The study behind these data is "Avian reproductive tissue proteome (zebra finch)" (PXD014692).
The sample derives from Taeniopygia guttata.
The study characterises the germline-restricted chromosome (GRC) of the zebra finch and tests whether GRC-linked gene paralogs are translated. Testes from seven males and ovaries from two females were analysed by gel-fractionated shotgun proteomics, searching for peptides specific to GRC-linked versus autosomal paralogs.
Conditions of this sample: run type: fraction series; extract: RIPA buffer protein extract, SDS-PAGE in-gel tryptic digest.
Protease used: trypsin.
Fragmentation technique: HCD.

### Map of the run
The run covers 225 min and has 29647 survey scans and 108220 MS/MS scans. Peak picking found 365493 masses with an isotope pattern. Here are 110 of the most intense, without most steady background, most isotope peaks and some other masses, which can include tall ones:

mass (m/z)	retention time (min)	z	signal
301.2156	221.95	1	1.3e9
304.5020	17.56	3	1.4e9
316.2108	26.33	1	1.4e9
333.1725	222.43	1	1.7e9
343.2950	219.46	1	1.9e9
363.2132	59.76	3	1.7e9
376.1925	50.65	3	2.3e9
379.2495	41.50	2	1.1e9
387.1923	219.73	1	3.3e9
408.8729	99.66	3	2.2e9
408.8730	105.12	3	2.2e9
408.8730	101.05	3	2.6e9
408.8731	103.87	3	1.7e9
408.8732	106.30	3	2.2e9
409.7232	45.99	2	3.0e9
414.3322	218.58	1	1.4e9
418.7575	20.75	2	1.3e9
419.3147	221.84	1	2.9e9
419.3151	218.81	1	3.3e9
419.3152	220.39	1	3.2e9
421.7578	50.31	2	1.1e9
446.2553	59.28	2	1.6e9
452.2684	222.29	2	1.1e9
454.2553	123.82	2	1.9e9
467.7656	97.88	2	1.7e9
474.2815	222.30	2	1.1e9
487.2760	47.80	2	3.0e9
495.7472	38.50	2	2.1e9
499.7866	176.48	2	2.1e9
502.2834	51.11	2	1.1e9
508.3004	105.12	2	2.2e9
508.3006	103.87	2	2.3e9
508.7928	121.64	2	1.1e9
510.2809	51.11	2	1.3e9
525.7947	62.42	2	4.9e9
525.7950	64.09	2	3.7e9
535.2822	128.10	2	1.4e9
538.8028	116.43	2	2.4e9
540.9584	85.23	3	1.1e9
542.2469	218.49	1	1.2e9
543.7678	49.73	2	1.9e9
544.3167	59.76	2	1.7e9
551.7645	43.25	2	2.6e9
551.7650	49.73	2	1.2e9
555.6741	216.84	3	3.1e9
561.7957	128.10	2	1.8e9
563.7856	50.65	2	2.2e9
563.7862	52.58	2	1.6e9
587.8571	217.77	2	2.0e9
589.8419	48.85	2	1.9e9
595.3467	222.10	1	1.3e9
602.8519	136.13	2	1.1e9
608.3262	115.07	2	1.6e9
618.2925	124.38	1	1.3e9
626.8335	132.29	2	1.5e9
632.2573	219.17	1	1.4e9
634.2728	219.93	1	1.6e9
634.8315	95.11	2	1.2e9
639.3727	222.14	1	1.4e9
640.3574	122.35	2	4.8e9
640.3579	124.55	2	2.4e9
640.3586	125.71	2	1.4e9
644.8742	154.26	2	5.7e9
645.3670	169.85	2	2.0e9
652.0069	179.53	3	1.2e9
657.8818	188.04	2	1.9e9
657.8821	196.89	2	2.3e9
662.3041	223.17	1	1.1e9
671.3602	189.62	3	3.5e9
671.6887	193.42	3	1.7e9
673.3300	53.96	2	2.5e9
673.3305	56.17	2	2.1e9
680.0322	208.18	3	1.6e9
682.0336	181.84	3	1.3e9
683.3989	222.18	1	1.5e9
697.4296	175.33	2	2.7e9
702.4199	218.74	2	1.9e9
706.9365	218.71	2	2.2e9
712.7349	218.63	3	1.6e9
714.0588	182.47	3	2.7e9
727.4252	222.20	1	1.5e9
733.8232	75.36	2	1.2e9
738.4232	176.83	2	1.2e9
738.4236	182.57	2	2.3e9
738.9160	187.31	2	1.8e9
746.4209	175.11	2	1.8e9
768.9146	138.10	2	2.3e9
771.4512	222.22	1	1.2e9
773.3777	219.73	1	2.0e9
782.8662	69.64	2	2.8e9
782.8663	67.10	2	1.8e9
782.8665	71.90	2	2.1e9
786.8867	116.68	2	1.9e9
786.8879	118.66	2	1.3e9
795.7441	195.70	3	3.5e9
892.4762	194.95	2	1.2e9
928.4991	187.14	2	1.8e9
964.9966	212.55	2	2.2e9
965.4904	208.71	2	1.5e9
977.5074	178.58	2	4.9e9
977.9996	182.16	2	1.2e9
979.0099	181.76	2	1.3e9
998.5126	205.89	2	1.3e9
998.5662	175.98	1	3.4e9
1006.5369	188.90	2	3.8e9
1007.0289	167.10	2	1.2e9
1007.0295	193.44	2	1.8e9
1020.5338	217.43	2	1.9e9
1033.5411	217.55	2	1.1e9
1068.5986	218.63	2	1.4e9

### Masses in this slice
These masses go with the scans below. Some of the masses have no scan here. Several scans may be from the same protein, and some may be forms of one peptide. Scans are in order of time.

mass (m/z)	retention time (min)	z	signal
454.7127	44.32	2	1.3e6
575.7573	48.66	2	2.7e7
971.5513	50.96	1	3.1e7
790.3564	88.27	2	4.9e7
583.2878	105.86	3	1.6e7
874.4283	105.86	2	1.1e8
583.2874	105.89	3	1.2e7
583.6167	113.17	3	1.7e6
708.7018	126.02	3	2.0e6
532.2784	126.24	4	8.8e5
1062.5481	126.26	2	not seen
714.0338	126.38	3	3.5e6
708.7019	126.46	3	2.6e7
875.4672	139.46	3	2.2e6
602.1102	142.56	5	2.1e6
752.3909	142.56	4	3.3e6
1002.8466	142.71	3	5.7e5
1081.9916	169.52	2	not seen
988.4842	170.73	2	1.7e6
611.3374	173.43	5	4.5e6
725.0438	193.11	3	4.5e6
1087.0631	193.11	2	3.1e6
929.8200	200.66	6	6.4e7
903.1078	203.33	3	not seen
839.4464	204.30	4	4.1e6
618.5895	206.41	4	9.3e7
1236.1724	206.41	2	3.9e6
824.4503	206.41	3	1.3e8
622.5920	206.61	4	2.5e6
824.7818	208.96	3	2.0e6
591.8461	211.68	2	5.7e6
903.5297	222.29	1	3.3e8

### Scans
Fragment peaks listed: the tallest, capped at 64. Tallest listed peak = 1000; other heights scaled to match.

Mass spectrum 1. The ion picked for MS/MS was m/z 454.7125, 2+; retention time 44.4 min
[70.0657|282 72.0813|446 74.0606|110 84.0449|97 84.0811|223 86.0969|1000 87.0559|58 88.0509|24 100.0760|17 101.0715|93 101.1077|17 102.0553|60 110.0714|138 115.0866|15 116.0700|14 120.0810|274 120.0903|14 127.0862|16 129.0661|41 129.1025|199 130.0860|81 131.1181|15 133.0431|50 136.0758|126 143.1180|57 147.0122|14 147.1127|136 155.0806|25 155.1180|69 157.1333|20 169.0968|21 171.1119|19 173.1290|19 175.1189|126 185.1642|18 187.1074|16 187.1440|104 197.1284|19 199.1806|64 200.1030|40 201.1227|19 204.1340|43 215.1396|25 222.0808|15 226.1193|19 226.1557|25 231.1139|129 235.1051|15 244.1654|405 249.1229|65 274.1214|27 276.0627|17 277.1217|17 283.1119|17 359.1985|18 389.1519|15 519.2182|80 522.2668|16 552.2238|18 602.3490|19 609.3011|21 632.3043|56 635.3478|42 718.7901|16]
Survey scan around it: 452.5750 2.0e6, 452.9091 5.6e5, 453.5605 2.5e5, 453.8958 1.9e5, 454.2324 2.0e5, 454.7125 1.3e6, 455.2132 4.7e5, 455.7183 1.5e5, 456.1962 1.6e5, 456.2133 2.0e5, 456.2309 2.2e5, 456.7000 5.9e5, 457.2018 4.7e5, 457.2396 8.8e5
Possible identities: {"EFLC[Carbamidomethyl]DPK": "favoured"}
From: Allograft inflammatory factor 1 like (AIF1L, H0Z309), if the peptide is right
Marked peaks:
- 86.0969: immonium L/I
- 244.1654: y2
- 70.0657: immonium P
- 120.0810: immonium F
- 84.0811: immonium K-NH3
- 129.1025: y1-H2O
- 147.1127: y1
- 84.0449: immonium E-H2O
- 130.0860: y1-NH3
- 519.2182: y4
- 249.1229: a2
- 102.0553: a1
- 632.3043: y5
- 133.0431: immonium C(cam)
- 274.1214: internal LC[Carbamidomethyl]
- 226.1557: y2-H2O
- 359.1985: y3
- 277.1217: b2
- 101.1077: immonium K
- 276.0627: internal C[Carbamidomethyl]D
- 389.1519: internal LC[Carbamidomethyl]D

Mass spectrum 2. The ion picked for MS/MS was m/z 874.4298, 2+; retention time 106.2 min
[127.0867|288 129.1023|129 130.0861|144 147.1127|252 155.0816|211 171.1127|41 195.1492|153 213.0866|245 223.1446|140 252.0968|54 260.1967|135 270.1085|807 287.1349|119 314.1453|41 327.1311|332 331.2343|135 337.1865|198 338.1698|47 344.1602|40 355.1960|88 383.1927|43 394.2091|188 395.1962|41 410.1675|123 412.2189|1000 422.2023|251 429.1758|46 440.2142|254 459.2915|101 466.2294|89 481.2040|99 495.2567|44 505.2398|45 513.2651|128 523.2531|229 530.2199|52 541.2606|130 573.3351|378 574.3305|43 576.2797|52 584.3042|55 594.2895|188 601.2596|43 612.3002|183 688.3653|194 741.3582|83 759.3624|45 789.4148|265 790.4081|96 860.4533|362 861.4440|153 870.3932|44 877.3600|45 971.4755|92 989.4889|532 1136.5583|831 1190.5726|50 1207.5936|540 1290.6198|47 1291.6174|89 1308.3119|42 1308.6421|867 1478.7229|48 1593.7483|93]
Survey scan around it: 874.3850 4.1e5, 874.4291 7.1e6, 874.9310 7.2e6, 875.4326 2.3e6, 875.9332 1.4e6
Possible identities: {"GPDGLTAFEATDNQAIK": "secure"}
From: Myotrophin (MTPN, A0A674GC83)
Marked peaks:
- 412.2189: a5
- 1308.6421: y12
- 1136.5583: y10
- 270.1085: b3
- 1207.5936: y11
- 989.4889: y9
- 573.3351: y5
- 860.4533: y8
- 327.1311: b4
- 127.0867: a2
- 789.4148: y7
- 440.2142: b5
- 147.1127: y1
- 422.2023: b5-H2O
- 213.0866: internal PD
- 523.2531: b6-H2O
- 155.0816: b2
- 688.3653: y6
- 594.2895: b7-H2O
- 612.3002: b7
- 130.0861: y1-NH3
- 260.1967: y2
- 331.2343: y3
- 541.2606: b6
- 129.1023: y1-H2O
- 513.2651: a6
- 459.2915: y4
- 971.4755: y9-H2O
- 1291.6174: y12-NH3
- 741.3582: b8-H2O
- 584.3042: a7
- 252.0968: b3-H2O
- 1190.5726: y11-NH3
- 1290.6198: y12-H2O
- 429.1758: internal DNQA
- 759.3624: b8
- 870.3932: b9-H2O
- 383.1927: internal PDGL
- 314.1453: internal NQA
- 171.1127: internal GL

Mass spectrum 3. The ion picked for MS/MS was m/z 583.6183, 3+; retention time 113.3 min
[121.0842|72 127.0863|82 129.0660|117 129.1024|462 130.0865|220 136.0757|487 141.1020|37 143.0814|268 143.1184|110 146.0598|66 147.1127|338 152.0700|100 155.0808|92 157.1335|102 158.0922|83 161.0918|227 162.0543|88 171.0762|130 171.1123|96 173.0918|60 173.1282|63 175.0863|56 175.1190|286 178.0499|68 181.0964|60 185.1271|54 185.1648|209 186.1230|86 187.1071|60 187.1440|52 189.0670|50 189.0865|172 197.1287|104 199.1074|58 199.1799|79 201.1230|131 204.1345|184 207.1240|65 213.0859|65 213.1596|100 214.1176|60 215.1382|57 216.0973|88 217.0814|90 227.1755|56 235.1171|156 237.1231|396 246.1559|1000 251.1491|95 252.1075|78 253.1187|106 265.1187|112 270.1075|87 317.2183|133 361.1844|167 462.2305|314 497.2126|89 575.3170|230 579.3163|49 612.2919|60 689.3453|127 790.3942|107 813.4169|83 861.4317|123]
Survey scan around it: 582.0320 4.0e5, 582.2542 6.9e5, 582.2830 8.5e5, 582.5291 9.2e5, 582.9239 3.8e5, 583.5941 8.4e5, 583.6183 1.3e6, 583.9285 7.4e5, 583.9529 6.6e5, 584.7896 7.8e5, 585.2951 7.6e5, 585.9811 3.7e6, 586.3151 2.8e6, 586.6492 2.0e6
Possible identities: {"GPDGLTAFEATDNQ[Deamidated]AIK": "uncertain", "GPDGLTAFEATDN[Deamidated]QAIK": "uncertain"}
Positional isomers that this scan does not fully resolve.
From: Myotrophin (MTPN, A0A674GC83)
Marked peaks, assuming the first:
- 129.1024: y1-H2O
- 147.1127: y1
- 130.0865: y1-NH3
- 689.3453: y6
- 861.4317: y8
- 790.3942: y7
- 155.0808: b2
- 270.1075: b3
- 127.0863: a2
- 612.2919: b7

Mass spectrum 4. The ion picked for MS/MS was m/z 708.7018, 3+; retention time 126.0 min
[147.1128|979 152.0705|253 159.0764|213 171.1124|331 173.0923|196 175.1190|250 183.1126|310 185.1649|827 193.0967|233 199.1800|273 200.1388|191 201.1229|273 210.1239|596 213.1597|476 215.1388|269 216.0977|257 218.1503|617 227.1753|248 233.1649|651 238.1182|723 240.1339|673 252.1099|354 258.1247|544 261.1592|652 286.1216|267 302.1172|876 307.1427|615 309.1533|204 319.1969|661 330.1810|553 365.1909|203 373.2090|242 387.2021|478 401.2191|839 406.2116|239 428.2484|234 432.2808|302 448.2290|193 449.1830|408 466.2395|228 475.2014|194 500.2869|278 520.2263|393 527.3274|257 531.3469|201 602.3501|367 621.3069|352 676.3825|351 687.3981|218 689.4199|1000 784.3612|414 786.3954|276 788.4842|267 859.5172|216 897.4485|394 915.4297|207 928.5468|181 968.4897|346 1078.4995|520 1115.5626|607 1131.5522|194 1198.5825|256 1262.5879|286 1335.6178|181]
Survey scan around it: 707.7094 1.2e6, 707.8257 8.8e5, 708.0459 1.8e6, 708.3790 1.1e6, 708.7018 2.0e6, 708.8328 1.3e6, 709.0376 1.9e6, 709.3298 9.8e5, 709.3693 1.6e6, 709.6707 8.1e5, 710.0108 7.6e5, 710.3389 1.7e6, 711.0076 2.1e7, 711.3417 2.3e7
Possible identities: {"HNITPLLSAVYEGHVSC[Carbamidomethyl]VK": "secure"}
From: Myotrophin (MTPN, A0A674GC83)
Marked peaks:
- 147.1128: y1
- 238.1182: y4-H2O^2+
- 330.1810: b6-NH3^2+
- 1078.4995: y9
- 252.1099: b2
- 676.3825: b6
- 786.3954: y7
- 406.2116: y3
- 466.2395: b4
- 915.4297: y8
- 365.1909: b3
- 448.2290: b4-H2O
- 1335.6178: y12

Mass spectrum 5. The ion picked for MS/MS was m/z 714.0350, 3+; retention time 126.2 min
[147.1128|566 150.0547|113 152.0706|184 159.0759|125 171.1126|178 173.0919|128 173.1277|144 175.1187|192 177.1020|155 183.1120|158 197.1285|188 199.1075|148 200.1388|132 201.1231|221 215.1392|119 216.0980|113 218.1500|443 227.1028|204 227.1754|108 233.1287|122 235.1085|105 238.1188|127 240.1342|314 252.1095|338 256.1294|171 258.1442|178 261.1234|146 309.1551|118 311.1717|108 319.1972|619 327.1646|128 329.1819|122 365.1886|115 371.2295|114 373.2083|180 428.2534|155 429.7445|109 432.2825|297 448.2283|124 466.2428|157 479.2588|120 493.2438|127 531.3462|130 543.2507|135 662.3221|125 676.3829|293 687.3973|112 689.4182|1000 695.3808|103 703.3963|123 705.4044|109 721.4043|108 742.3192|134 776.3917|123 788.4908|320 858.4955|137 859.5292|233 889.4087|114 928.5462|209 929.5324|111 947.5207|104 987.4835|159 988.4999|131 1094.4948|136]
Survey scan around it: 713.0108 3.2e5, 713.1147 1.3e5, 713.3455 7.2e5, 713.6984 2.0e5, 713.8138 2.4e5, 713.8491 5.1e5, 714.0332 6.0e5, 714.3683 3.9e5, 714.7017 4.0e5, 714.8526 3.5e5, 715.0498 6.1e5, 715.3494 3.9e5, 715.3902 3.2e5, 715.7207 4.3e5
Possible identities: {"HNITPLLSAVYEGH[Oxidation]VSC[Carbamidomethyl]VK": "outside chance"}
From: Myotrophin (MTPN, A0A674GC83), if the peptide is right
Marked peaks:
- 147.1128: y1
- 252.1095: b2
- 240.1342: internal SAV-H2O
- 676.3829: b6
- 258.1442: internal SAV
- 466.2428: b4
- 858.4955: b8-H2O
- 1094.4948: y9
- 988.4999: b18-H2O^2+
- 238.1188: y4-H2O^2+
- 493.2438: y4
- 448.2283: b4-H2O
- 329.1819: internal NIT
- 365.1886: b3
- 371.2295: internal LSAV
- 929.5324: b9-H2O
- 429.7445: b8-H2O^2+
- 311.1717: internal NIT-H2O
- 947.5207: b9

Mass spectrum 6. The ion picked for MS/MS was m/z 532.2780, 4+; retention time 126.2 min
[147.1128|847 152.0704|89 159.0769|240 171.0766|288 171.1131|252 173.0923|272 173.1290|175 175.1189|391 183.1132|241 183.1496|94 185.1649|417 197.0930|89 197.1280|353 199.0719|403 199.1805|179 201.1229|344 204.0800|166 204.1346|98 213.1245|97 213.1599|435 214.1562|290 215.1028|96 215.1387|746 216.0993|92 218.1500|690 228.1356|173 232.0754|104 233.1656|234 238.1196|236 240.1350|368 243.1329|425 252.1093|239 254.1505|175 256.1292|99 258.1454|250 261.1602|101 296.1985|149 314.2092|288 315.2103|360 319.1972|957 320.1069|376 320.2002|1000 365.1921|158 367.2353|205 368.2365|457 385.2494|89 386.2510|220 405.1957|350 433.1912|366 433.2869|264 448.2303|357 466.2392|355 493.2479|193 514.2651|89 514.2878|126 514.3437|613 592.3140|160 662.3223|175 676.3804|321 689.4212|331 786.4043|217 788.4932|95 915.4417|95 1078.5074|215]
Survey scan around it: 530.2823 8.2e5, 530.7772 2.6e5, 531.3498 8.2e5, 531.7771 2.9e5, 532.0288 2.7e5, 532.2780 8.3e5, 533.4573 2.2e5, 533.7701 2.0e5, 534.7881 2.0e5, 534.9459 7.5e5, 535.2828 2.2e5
Possible identities: {"HNITPLLSAVYEGHVSC[Carbamidomethyl]VK via the M+2 peak": "secure"}
From: Myotrophin (MTPN, A0A674GC83)
Marked peaks:
- 147.1128: y1
- 448.2303: b4-H2O
- 466.2392: b4
- 676.3804: b6
- 252.1093: b2
- 238.1196: y4-H2O^2+
- 786.4043: y7
- 1078.5074: y9
- 493.2479: y4
- 592.3140: y5
- 365.1921: b3
- 915.4417: y8

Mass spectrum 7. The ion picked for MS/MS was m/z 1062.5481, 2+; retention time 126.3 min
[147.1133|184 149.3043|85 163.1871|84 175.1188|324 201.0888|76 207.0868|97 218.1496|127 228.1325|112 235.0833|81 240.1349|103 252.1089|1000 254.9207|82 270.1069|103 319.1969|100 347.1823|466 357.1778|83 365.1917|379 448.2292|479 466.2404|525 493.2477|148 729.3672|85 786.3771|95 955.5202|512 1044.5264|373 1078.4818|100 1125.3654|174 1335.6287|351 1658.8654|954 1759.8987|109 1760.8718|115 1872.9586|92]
The same neutral mass as scan 4, in a different charge state and at about the same time. The peaks in common include that scan's b2, b3, b4, y1, y7, y9 and y12.
Possible identities: {"HNITPLLSAVYEGHVSC[Carbamidomethyl]VK": "secure"}
From: Myotrophin (MTPN, A0A674GC83)
Marked peaks:
- 252.1089: b2
- 1658.8654: y15
- 466.2404: b4
- 448.2292: b4-H2O
- 347.1823: b3-H2O
- 365.1917: b3
- 1335.6287: y12
- 147.1133: y1
- 493.2477: y4
- 228.1325: internal NI
- 1759.8987: y16
- 1078.4818: y9
- 786.3771: y7
- 1872.9586: y17
- 729.3672: y6
- 235.0833: b2-NH3

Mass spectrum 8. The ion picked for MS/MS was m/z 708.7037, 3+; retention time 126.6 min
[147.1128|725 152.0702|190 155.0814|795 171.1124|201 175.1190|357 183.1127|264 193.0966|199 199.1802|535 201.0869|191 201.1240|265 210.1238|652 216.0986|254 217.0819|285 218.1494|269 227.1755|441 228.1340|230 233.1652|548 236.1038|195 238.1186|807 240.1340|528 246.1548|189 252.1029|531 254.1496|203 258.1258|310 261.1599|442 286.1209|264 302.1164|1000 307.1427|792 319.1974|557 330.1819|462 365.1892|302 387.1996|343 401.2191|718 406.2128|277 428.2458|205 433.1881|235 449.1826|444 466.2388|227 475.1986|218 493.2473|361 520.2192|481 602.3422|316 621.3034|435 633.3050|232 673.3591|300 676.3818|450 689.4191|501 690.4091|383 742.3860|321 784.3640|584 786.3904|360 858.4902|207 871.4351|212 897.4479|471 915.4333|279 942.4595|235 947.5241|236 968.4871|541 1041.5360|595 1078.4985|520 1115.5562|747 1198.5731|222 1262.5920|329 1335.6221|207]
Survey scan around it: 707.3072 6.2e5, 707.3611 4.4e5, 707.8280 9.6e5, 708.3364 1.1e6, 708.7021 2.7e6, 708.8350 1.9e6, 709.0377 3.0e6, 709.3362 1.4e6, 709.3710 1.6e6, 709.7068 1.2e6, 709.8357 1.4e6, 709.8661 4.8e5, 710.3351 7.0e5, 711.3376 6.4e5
Same precursor as scan 4. Shared peaks include scan 4's b4, b6, y1, y3, y7, y8, y9 and y12.
Possible identities: {"HNITPLLSAVYEGHVSC[Carbamidomethyl]VK": "secure"}
From: Myotrophin (MTPN, A0A674GC83)
Marked peaks:
- 238.1186: y4-H2O^2+
- 147.1128: y1
- 1078.4985: y9
- 330.1819: b6-NH3^2+
- 676.3818: b6
- 493.2473: y4
- 786.3904: y7
- 365.1892: b3
- 915.4333: y8
- 406.2128: y3
- 947.5241: b9
- 466.2388: b4
- 871.4351: y16-H2O^2+
- 858.4902: b8-H2O
- 1335.6221: y12

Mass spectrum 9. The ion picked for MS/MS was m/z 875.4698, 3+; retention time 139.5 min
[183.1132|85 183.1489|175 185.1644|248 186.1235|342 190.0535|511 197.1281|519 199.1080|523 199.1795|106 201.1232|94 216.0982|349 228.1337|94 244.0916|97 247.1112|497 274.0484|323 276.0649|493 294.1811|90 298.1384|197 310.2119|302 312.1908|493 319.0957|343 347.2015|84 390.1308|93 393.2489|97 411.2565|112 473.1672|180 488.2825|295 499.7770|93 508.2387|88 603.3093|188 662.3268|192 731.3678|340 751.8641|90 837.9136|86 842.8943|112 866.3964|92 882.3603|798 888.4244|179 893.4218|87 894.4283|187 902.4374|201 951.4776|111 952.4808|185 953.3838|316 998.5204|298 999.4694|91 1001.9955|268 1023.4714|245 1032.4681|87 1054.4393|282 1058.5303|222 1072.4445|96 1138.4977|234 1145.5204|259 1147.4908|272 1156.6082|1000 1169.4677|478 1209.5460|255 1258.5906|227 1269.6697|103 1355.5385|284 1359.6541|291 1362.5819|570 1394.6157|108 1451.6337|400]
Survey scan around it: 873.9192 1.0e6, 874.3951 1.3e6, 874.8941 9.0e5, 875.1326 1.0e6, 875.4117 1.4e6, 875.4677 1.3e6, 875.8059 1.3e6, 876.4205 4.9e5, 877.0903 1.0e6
Possible identities: {"TPIPVLTVQTAPYEDQRPTGGGGLR via the M+1 peak": "probable"}
From: Phosphoglucomutase 5 (PGM5, A0A674H1E3)
Marked peaks:
- 1156.6082: y22^2+
- 199.1080: b2
- 312.1908: b3
- 1001.9955: y19^2+
- 1058.5303: y20^2+
- 951.4776: y18^2+
- 499.7770: y10^2+
- 294.1811: b3-H2O
- 751.8641: y14^2+
- 893.4218: y17-NH3^2+
- 837.9136: y16^2+

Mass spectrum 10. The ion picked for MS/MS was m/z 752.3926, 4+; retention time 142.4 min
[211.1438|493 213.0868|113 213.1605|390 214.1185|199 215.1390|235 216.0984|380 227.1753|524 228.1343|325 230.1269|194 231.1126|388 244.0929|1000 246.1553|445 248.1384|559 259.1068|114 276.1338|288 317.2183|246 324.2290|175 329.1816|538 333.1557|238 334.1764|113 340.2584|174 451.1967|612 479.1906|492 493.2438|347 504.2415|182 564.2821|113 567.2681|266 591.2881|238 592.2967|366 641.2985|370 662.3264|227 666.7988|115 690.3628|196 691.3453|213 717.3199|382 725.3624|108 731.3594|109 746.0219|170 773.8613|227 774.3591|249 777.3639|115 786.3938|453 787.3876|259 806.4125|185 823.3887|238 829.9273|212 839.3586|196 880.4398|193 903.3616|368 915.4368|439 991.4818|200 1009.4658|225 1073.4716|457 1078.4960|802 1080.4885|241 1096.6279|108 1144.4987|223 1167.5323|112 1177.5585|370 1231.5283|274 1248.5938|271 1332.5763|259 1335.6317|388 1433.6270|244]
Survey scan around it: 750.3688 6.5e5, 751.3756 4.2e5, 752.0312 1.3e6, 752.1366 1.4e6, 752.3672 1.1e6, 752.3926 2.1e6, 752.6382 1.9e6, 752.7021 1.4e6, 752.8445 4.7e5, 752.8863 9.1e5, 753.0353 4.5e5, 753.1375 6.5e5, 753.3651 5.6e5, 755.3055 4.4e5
Possible identities: {"GADINAPDKHNITPLLSAVYEGHVSC[Carbamidomethyl]VK via the M+1 peak": "probable"}
From: Myotrophin (MTPN, A0A674GC83)
Marked peaks:
- 244.0929: b3
- 1078.4960: y9
- 329.1816: internal NIT
- 786.3938: y7
- 915.4368: y8
- 1335.6317: y12
- 216.0984: a3
- 1177.5585: y10
- 493.2438: y4
- 1248.5938: y11
- 567.2681: b11^2+
- 829.9273: y15^2+
- 880.4398: y16^2+
- 324.2290: internal PLL
- 334.1764: internal AVY

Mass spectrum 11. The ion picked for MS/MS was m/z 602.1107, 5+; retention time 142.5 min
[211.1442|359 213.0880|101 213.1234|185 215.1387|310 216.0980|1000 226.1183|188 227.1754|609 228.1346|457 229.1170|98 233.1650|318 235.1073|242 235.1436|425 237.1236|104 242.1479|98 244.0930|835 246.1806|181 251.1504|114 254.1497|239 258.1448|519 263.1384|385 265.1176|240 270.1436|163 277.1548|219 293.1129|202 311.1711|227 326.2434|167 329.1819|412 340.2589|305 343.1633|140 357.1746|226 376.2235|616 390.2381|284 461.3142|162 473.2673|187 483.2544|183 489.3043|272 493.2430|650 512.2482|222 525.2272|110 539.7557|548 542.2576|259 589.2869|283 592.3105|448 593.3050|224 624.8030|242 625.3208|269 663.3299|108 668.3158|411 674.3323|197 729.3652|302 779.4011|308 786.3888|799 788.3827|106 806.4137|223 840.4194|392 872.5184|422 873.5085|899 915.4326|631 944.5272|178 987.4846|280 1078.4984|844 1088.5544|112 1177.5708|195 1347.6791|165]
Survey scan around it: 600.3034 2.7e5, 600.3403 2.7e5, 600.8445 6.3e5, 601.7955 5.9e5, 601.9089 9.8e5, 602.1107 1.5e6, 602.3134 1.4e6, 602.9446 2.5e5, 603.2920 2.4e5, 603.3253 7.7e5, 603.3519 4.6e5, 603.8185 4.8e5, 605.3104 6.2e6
Possible identities: {"GADINAPDKHNITPLLSAVYEGHVSC[Carbamidomethyl]VK via the M+1 peak": "secure"}
From: Myotrophin (MTPN, A0A674GC83)
Marked peaks:
- 216.0980: a3
- 1078.4984: y9
- 244.0930: b3
- 786.3888: y7
- 493.2430: y4
- 915.4326: y8
- 227.1754: internal LL
- 539.7557: y9^2+
- 258.1448: internal SAV
- 228.1346: internal IN
- 592.3105: y5
- 235.1436: internal VY-CO
- 329.1819: a4
- 668.3158: y12^2+
- 263.1384: internal VY
- 211.1442: internal PL
- 215.1387: internal IT
- 779.4011: b15^2+
- 729.3652: y6
- 589.2869: y10^2+
- 542.2576: b6
- 624.8030: y11^2+
- 265.1176: internal YE-CO
- 357.1746: b4
- 293.1129: internal YE
- 674.3323: b13^2+
- 1177.5708: y10
- 246.1806: y2
- 1347.6791: b13
- 343.1633: internal DIN
- 525.2272: b6-NH3
- 213.0880: internal PD
- 229.1170: internal DI

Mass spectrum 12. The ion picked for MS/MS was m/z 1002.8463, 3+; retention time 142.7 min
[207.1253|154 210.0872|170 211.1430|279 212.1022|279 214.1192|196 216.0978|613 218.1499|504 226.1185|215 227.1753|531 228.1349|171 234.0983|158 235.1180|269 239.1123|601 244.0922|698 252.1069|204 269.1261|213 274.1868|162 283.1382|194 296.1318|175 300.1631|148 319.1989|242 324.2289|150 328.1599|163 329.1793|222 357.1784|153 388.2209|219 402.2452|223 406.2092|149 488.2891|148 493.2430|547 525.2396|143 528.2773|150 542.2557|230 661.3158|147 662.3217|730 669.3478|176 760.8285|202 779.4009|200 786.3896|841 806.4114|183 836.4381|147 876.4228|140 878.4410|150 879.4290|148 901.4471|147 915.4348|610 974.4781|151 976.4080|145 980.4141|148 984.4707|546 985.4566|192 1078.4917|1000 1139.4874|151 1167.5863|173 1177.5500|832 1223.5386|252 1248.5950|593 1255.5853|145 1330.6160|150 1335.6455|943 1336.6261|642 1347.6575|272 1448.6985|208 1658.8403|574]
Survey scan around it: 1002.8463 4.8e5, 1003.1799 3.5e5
Possible identities: {"GADINAPDKHNITPLLSAVYEGHVSC[Carbamidomethyl]VK via the M+1 peak": "probable"}
From: Myotrophin (MTPN, A0A674GC83)
Marked peaks:
- 1078.4917: y9
- 1335.6455: y12
- 786.3896: y7
- 1177.5500: y10
- 244.0922: b3
- 216.0978: a3
- 915.4348: y8
- 1248.5950: y11
- 1658.8403: y15
- 493.2430: y4
- 227.1753: internal LL
- 211.1430: internal PL
- 1347.6575: b13
- 542.2557: b6
- 329.1793: a4
- 1448.6985: y13
- 252.1069: internal HN
- 779.4009: b15^2+
- 283.1382: internal NAP
- 228.1349: internal IN
- 357.1784: b4
- 324.2289: internal PLL
- 1330.6160: b13-NH3
- 406.2092: y3

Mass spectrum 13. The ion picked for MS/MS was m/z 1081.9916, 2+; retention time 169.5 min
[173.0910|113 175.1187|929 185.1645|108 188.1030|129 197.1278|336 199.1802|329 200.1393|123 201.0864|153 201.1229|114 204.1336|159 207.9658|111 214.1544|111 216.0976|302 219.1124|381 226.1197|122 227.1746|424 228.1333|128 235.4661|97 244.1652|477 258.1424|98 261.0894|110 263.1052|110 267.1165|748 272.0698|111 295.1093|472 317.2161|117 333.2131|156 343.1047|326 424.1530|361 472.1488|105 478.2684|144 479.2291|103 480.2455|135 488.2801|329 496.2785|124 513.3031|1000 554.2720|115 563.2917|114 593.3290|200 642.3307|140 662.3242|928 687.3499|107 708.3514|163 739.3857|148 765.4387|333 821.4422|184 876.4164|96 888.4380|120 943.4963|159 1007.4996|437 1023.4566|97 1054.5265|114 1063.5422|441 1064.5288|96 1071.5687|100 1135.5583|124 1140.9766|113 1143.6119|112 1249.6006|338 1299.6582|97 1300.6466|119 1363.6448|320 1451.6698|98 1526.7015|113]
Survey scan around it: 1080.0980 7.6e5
Possible identities: {"YMEFDLNNQGEIDLM[Oxidation]SVK via the M+1 peak": "secure"}
From: Allograft inflammatory factor 1 like (AIF1L, H0Z309)
Marked peaks:
- 267.1165: a2
- 295.1093: b2
- 1007.4996: y9
- 424.1530: b3
- 1249.6006: y11
- 1363.6448: y12
- 593.3290: y5
- 821.4422: y7
- 708.3514: y6
- 333.2131: y3
- 480.2455: y4
- 1135.5583: y10
- 1071.5687: y10-CH4SO

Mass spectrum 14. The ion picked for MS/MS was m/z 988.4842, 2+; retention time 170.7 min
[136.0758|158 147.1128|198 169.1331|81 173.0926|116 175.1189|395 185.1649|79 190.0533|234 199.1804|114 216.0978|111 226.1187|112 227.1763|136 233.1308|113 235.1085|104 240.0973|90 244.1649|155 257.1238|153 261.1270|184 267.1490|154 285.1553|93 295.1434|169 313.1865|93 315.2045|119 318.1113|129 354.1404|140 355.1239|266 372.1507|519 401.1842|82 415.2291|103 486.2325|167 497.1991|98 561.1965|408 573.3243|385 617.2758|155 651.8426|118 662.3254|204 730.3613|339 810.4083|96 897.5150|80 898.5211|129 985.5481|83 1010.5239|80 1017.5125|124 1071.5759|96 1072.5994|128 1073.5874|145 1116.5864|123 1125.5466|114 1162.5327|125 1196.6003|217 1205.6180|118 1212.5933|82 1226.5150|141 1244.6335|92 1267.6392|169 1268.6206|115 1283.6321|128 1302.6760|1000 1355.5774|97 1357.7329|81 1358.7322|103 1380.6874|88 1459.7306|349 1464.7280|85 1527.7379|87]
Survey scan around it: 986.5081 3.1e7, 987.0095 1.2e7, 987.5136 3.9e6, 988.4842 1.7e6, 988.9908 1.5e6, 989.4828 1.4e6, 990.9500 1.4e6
Possible identities: {"[Acetyl]-M[Oxidation]QQDLPPYQMLPTEVK": "probable"}
From: Uncharacterized protein (LOC121470066, A0A674GEL1)
Marked peaks:
- 1302.6760: y11
- 372.1507: internal QQD
- 561.1965: b4
- 573.3243: y5
- 730.3613: internal PPYQML
- 190.0533: b1
- 147.1128: y1
- 486.2325: internal PPYQ
- 136.0758: immonium Y
- 617.2758: internal PPYQM
- 318.1113: b2
- 1205.6180: y10
- 651.8426: y11^2+
- 497.1991: b4-CH4SO

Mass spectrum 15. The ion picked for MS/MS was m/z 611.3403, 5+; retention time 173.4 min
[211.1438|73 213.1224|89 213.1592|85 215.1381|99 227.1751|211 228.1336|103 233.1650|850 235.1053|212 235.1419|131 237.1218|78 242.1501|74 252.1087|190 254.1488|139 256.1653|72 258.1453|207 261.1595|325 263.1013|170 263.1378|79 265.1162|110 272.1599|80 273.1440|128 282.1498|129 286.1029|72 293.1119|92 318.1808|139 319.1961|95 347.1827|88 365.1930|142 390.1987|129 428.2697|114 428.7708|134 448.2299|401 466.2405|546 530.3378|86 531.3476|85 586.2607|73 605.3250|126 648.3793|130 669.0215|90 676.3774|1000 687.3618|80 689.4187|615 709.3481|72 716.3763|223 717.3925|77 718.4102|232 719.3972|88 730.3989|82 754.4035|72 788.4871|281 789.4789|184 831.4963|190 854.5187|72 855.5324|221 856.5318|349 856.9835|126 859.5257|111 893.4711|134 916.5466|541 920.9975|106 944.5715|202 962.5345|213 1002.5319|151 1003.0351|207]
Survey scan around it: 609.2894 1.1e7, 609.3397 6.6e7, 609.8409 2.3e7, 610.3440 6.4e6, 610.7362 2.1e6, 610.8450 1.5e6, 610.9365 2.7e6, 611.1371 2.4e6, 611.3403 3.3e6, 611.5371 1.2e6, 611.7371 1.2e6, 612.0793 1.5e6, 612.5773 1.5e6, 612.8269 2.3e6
Possible identities: {"HNITPLLSAVYEGHVSC[Carbamidomethyl]VKLLLSKGADK via the M+3 peak": "probable"}
From: Myotrophin (MTPN, A0A674GC83)
Marked peaks:
- 676.3774: b6
- 466.2405: b4
- 448.2299: b4-H2O
- 718.4102: y7
- 1003.0351: y18^2+ isotope
- 258.1453: internal SAV
- 944.5715: y9
- 831.4963: y8
- 252.1087: b2
- 1002.5319: y18^2+
- 365.1930: b3
- 254.1488: internal LSA-H2O
- 648.3793: a6
- 390.1987: y4
- 282.1498: b5^2+
- 273.1440: b5-H2O^2+
- 605.3250: y6
- 920.9975: y17^2+
- 347.1827: b3-H2O
- 272.1599: internal LSA
- 754.4035: y21^3+

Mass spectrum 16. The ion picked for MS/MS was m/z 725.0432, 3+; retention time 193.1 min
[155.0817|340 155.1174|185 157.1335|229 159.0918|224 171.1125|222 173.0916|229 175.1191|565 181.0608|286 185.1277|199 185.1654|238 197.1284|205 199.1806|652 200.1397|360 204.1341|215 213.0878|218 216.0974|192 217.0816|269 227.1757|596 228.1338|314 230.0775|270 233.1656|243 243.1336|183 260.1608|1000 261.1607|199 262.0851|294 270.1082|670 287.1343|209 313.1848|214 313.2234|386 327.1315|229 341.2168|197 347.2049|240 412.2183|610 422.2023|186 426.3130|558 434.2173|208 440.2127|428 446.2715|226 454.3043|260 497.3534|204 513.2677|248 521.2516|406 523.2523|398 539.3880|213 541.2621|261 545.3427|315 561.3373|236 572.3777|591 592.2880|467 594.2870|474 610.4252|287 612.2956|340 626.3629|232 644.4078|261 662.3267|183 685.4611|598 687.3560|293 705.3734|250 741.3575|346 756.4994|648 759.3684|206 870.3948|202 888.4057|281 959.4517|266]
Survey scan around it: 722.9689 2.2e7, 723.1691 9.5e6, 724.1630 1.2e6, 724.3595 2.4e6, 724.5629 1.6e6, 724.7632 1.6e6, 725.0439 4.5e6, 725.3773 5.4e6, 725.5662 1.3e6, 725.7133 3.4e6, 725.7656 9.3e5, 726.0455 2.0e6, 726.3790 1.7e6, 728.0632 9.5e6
Against scan 2, this peptide measures about 425.26 Da heavier. Shared peaks include scan 2's b2, b3, b4, b5, b6, b7 and b8. Moved by the same mass: that scan's y1 to 572.3777 (y5 here), y2 to 685.4611 (y6 here), y3 to 756.4994 (y7 here).
Possible identities: {"GPDGLTAFEATDNQAIKALLQ": "secure"}
From: Myotrophin (MTPN, A0A674GC83)
Marked peaks:
- 260.1608: y2
- 270.1082: b3
- 756.4994: y7
- 412.2183: a5
- 685.4611: y6
- 572.3777: y5
- 594.2870: b7-H2O
- 440.2127: b5
- 523.2523: b6-H2O
- 313.2234: internal AIK
- 741.3575: b8-H2O
- 155.0817: b2
- 612.2956: b7
- 888.4057: b9
- 959.4517: b10
- 541.2621: b6
- 513.2677: a6
- 327.1315: b4
- 313.1848: internal QAI
- 759.3684: b8
- 870.3948: b9-H2O
- 422.2023: b5-H2O
- 243.1336: y2-NH3

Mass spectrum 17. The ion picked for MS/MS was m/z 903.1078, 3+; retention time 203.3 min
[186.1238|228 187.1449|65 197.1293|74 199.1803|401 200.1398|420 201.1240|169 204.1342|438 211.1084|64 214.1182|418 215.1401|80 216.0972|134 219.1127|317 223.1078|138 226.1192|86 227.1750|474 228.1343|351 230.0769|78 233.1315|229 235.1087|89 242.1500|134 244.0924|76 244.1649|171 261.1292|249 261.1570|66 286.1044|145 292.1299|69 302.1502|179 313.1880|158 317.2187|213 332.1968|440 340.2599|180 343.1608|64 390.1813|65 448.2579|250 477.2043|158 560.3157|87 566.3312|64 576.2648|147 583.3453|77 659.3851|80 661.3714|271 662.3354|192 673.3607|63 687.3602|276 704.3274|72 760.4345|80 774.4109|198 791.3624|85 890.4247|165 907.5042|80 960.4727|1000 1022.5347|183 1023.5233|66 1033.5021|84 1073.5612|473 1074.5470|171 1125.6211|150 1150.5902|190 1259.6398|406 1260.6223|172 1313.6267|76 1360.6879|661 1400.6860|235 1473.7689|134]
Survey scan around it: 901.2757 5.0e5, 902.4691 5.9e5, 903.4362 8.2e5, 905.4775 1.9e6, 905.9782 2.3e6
Possible identities: {"M[Oxidation]ISEVTGGVSDTISYQDFVNVMLGK via the M+1 peak": "secure"}
From: Allograft inflammatory factor 1 like (AIF1L, H0Z309)
Marked peaks:
- 204.1342: y2
- 214.1182: internal GGV
- 661.3714: y6
- 448.2579: y4
- 261.1292: b2
- 1400.6860: y12
- 233.1315: a2
- 186.1238: y2-H2O
- 317.2187: y3
- 1150.5902: y10
- 1022.5347: y9
- 890.4247: b9
- 313.1880: internal VNV
- 477.2043: b4
- 576.2648: b5
- 216.0972: internal TGG
- 791.3624: b8
- 907.5042: y8
- 760.4345: y7
- 197.1293: b2-CH4SO

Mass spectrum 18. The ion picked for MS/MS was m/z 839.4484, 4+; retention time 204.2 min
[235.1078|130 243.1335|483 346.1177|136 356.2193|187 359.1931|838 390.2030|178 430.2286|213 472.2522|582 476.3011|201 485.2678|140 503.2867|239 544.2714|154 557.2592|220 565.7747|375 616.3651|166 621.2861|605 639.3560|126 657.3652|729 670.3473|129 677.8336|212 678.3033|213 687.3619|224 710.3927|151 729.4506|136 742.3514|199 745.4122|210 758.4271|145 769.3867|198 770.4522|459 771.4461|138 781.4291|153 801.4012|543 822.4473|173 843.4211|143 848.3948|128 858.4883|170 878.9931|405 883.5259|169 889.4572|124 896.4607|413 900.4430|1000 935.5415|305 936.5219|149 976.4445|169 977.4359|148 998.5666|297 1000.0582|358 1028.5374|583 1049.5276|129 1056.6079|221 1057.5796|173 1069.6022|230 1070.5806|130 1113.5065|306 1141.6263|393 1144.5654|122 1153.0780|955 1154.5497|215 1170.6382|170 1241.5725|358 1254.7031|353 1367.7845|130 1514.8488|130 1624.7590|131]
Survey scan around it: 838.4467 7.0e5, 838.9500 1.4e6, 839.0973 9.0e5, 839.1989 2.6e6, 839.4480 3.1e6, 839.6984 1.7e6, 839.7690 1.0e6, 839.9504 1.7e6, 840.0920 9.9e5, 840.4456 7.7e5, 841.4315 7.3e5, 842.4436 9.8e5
Possible identities: {"KPLHYAADC[Carbamidomethyl]GQLEILEFLLLKGADINAPDK via the M+2 peak": "secure"}
From: Myotrophin (MTPN, A0A674GC83)
Marked peaks:
- 900.4430: y9
- 359.1931: y3
- 657.3652: y6
- 621.2861: b11^2+
- 1028.5374: y10
- 243.1335: internal LE
- 896.4607: b8
- 878.9931: y16^2+
- 1141.6263: y11
- 1241.5725: b11
- 1000.0582: y18^2+
- 1254.7031: y12
- 1113.5065: b10
- 935.5415: y17^2+
- 503.2867: internal ILEF
- 1056.6079: y19^2+
- 557.2592: b10^2+
- 430.2286: y4
- 677.8336: b12^2+
- 476.3011: b4
- 742.3514: b13^2+
- 356.2193: internal LEI
- 390.2030: internal LEF
- 822.4473: y15^2+
- 544.2714: y5
- 781.4291: b7
- 710.3927: b6
- 843.4211: y8
- 346.1177: internal C[Carbamidomethyl]GQ
- 1367.7845: y13
- 235.1078: internal YA
- 1514.8488: y14
- 639.3560: b5

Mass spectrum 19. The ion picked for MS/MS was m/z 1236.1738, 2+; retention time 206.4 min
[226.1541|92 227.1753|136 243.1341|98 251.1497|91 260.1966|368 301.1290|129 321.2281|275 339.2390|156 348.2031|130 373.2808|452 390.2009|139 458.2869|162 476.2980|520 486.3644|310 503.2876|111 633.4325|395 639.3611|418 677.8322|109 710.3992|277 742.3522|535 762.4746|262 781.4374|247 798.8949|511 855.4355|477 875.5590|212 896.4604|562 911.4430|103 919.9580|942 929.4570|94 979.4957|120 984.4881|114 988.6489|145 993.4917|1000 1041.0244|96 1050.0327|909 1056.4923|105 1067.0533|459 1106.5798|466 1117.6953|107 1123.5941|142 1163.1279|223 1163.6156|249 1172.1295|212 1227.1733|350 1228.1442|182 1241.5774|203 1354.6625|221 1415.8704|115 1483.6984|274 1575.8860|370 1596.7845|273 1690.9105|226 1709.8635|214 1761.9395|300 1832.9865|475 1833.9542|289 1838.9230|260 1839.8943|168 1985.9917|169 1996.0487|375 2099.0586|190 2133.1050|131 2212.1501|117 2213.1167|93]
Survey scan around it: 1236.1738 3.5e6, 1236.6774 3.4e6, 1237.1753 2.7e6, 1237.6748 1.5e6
Possible identities: {"KPLHYAADC[Carbamidomethyl]GQLEILEFLLLK": "secure"}
From: Myotrophin (MTPN, A0A674GC83)
Marked peaks:
- 993.4917: b17^2+
- 919.9580: b16^2+
- 1050.0327: b18^2+
- 896.4604: b8
- 742.3522: b13^2+
- 476.2980: b4
- 798.8949: b14^2+
- 855.4355: b15^2+
- 1832.9865: y16
- 1106.5798: b19^2+
- 1067.0533: y18^2+
- 373.2808: y3
- 639.3611: b5
- 633.4325: y5
- 1996.0487: y17
- 1575.8860: y13
- 260.1966: y2
- 1227.1733: prec-H2O^2+
- 486.3644: y4
- 1761.9395: y15
- 710.3992: b6
- 321.2281: b3-H2O
- 1483.6984: b13
- 1596.7845: b14
- 762.4746: y6
- 1838.9230: b16
- 1163.6156: y20-NH3^2+
- 781.4374: b7
- 1690.9105: y14
- 1163.1279: b20^2+
- 1354.6625: b12
- 1709.8635: b15
- 1172.1295: y20^2+
- 875.5590: y7
- 1241.5774: b11
- 2099.0586: b18
- 1985.9917: b17
- 458.2869: b4-H2O
- 339.2390: b3
- 988.6489: y8
- 1123.5941: y19^2+
- 390.2009: internal LEF
- 227.1753: internal IL
- 2133.1050: y18
- 348.2031: internal PLH
- 301.1290: internal HY
- 2212.1501: b19
- 984.4881: b17-H2O^2+
- 503.2876: internal ILEF
- 677.8322: b12^2+
- 1117.6953: y9
- 1056.4923: b9
- 911.4430: b16-NH3^2+
- 243.1341: internal LE
- 1041.0244: b18-H2O^2+
- 226.1541: b2
- 251.1497: internal LH

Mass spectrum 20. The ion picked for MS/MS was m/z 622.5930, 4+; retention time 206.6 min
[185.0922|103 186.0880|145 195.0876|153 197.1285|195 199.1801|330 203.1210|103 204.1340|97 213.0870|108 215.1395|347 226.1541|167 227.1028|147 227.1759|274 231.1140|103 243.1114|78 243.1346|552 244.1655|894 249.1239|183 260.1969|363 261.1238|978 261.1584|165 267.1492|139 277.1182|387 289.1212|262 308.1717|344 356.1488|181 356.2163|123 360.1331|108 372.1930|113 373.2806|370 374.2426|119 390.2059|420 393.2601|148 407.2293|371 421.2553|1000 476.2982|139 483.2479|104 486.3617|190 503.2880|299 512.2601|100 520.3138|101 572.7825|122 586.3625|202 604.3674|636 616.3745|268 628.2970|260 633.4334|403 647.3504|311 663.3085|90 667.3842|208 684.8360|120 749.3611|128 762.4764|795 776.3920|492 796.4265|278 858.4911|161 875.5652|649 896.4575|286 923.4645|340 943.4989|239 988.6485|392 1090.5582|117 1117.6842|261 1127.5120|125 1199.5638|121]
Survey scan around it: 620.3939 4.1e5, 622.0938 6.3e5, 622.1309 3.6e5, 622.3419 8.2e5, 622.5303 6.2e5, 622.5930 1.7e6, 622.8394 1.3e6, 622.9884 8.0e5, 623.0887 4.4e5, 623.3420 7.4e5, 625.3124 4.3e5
Possible identities: no peptide assigned

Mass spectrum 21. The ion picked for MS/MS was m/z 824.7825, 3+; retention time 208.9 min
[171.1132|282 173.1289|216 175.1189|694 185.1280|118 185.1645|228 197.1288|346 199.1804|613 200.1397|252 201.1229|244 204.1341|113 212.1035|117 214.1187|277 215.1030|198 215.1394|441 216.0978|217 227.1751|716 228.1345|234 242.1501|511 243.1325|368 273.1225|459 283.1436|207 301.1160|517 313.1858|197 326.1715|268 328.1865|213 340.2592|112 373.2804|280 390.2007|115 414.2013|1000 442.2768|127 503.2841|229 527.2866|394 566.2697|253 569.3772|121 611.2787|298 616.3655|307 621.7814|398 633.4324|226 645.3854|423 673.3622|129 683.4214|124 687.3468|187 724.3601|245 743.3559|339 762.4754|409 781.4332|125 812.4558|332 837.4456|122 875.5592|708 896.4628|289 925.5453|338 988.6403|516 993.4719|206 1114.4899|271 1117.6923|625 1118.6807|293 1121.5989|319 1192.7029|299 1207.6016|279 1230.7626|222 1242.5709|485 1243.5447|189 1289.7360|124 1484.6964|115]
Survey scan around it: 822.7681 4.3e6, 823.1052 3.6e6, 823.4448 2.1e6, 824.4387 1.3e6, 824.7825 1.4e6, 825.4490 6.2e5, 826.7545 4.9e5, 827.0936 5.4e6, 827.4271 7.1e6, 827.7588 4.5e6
Relative to scan 19, the neutral mass is about 0.99 Da heavier. Shared peaks include scan 19's b7, b8, y3, y5, y6, y7, y8 and y9. Shifted by that mass: scan 19's b13 to 1484.6964.
Possible identities: {"KPLHYAADC[Carbamidomethyl]GQ[Deamidated]LEILEFLLLK": "favoured"}
From: Myotrophin (MTPN, A0A674GC83), if the peptide is right
Marked peaks:
- 875.5592: y7
- 1117.6923: y9
- 988.6403: y8
- 762.4754: y6
- 621.7814: b11^2+
- 896.4628: b8
- 373.2804: y3
- 503.2841: internal ILEF
- 633.4324: y5
- 1230.7626: y10
- 781.4332: b7
- 837.4456: y14-H2O^2+
- 390.2007: internal LEF
- 1484.6964: b13
- 340.2592: internal LLL

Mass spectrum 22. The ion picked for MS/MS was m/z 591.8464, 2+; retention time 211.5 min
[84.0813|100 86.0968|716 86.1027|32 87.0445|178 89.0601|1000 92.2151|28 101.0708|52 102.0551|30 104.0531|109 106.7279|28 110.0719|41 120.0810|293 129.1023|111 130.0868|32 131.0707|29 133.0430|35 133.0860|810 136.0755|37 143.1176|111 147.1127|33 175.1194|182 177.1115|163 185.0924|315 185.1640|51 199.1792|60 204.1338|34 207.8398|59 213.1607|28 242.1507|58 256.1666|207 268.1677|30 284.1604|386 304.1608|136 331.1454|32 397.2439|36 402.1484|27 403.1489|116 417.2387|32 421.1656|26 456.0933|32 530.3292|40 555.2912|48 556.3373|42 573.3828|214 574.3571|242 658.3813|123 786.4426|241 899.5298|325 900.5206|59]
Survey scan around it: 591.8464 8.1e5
Possible identities: {"[Acetyl]-AAVLQQLLER": "secure"}
From: Nucleoprotein TPR (TPR, H0YZH1)
Marked peaks:
- 86.0968: immonium L/I
- 284.1604: b3
- 899.5298: y7
- 185.0924: b2
- 786.4426: y6
- 256.1666: a3
- 175.1194: y1
- 304.1608: y2
- 658.3813: y5
- 101.0708: immonium Q
- 530.3292: y4
- 397.2439: b4
- 417.2387: y3
- 102.0551: immonium E

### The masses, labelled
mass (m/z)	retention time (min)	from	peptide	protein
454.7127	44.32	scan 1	EFLC[Carbamidomethyl]DPK (uncertain)	AIF1L, if the peptide is right
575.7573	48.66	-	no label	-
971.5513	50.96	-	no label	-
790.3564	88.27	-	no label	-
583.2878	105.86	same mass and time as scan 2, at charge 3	GPDGLTAFEATDNQAIK	MTPN
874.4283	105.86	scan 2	GPDGLTAFEATDNQAIK	MTPN
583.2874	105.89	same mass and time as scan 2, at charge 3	GPDGLTAFEATDNQAIK	MTPN
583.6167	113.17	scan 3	GPDGLTAFEATDNQ[Deamidated]AIK (site uncertain)	MTPN
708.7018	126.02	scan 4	HNITPLLSAVYEGHVSC[Carbamidomethyl]VK	MTPN
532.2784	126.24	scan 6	HNITPLLSAVYEGHVSC[Carbamidomethyl]VK via the M+2 peak	MTPN
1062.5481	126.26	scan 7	HNITPLLSAVYEGHVSC[Carbamidomethyl]VK	MTPN
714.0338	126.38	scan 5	HNITPLLSAVYEGH[Oxidation]VSC[Carbamidomethyl]VK (only a guess)	MTPN, if the peptide is right
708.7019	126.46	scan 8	HNITPLLSAVYEGHVSC[Carbamidomethyl]VK	MTPN
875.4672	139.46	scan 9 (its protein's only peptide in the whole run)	TPIPVLTVQTAPYEDQRPTGGGGLR via the M+1 peak	PGM5 (rests on one peptide)
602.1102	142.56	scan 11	GADINAPDKHNITPLLSAVYEGHVSC[Carbamidomethyl]VK via the M+1 peak	MTPN
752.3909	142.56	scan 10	GADINAPDKHNITPLLSAVYEGHVSC[Carbamidomethyl]VK via the M+1 peak	MTPN
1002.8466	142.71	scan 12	GADINAPDKHNITPLLSAVYEGHVSC[Carbamidomethyl]VK via the M+1 peak	MTPN
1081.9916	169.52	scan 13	YMEFDLNNQGEIDLM[Oxidation]SVK via the M+1 peak	AIF1L
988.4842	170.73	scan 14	[Acetyl]-M[Oxidation]QQDLPPYQMLPTEVK	Uncharacterized protein (A0A674GEL1)
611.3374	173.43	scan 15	HNITPLLSAVYEGHVSC[Carbamidomethyl]VKLLLSKGADK via the M+3 peak	MTPN
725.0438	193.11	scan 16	GPDGLTAFEATDNQAIKALLQ	MTPN
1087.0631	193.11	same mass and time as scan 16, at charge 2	GPDGLTAFEATDNQAIKALLQ	MTPN
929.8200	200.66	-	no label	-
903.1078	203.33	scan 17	M[Oxidation]ISEVTGGVSDTISYQDFVNVMLGK via the M+1 peak	AIF1L
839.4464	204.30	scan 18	KPLHYAADC[Carbamidomethyl]GQLEILEFLLLKGADINAPDK via the M+2 peak	MTPN
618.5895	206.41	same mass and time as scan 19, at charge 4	KPLHYAADC[Carbamidomethyl]GQLEILEFLLLK	MTPN
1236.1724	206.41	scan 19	KPLHYAADC[Carbamidomethyl]GQLEILEFLLLK	MTPN
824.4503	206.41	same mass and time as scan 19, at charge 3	KPLHYAADC[Carbamidomethyl]GQLEILEFLLLK	MTPN
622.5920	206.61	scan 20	no label	-
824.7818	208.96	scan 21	KPLHYAADC[Carbamidomethyl]GQ[Deamidated]LEILEFLLLK (uncertain)	MTPN, if the peptide is right
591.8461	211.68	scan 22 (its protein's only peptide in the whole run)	[Acetyl]-AAVLQQLLER	TPR (rests on one peptide)
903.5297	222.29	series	likely an ethoxylated polymer, in a series 44.026 Da apart in neutral mass	-

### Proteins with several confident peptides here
- Scans 2, 3, 4, 6, 7, 8, 10, 11, 12, 15, 16, 18 and 19: 7 peptides of Myotrophin (MTPN, A0A674GC83). These scans cover residues 205-262 and 266-286 of its 286 residues. Scans 5 and 21 may belong here too.
- Scans 13 and 17: 2 peptides of Allograft inflammatory factor 1 like (AIF1L, H0Z309). These scans cover residues 79-96 and 114-138 of its 173 residues. Scan 1 may belong here too.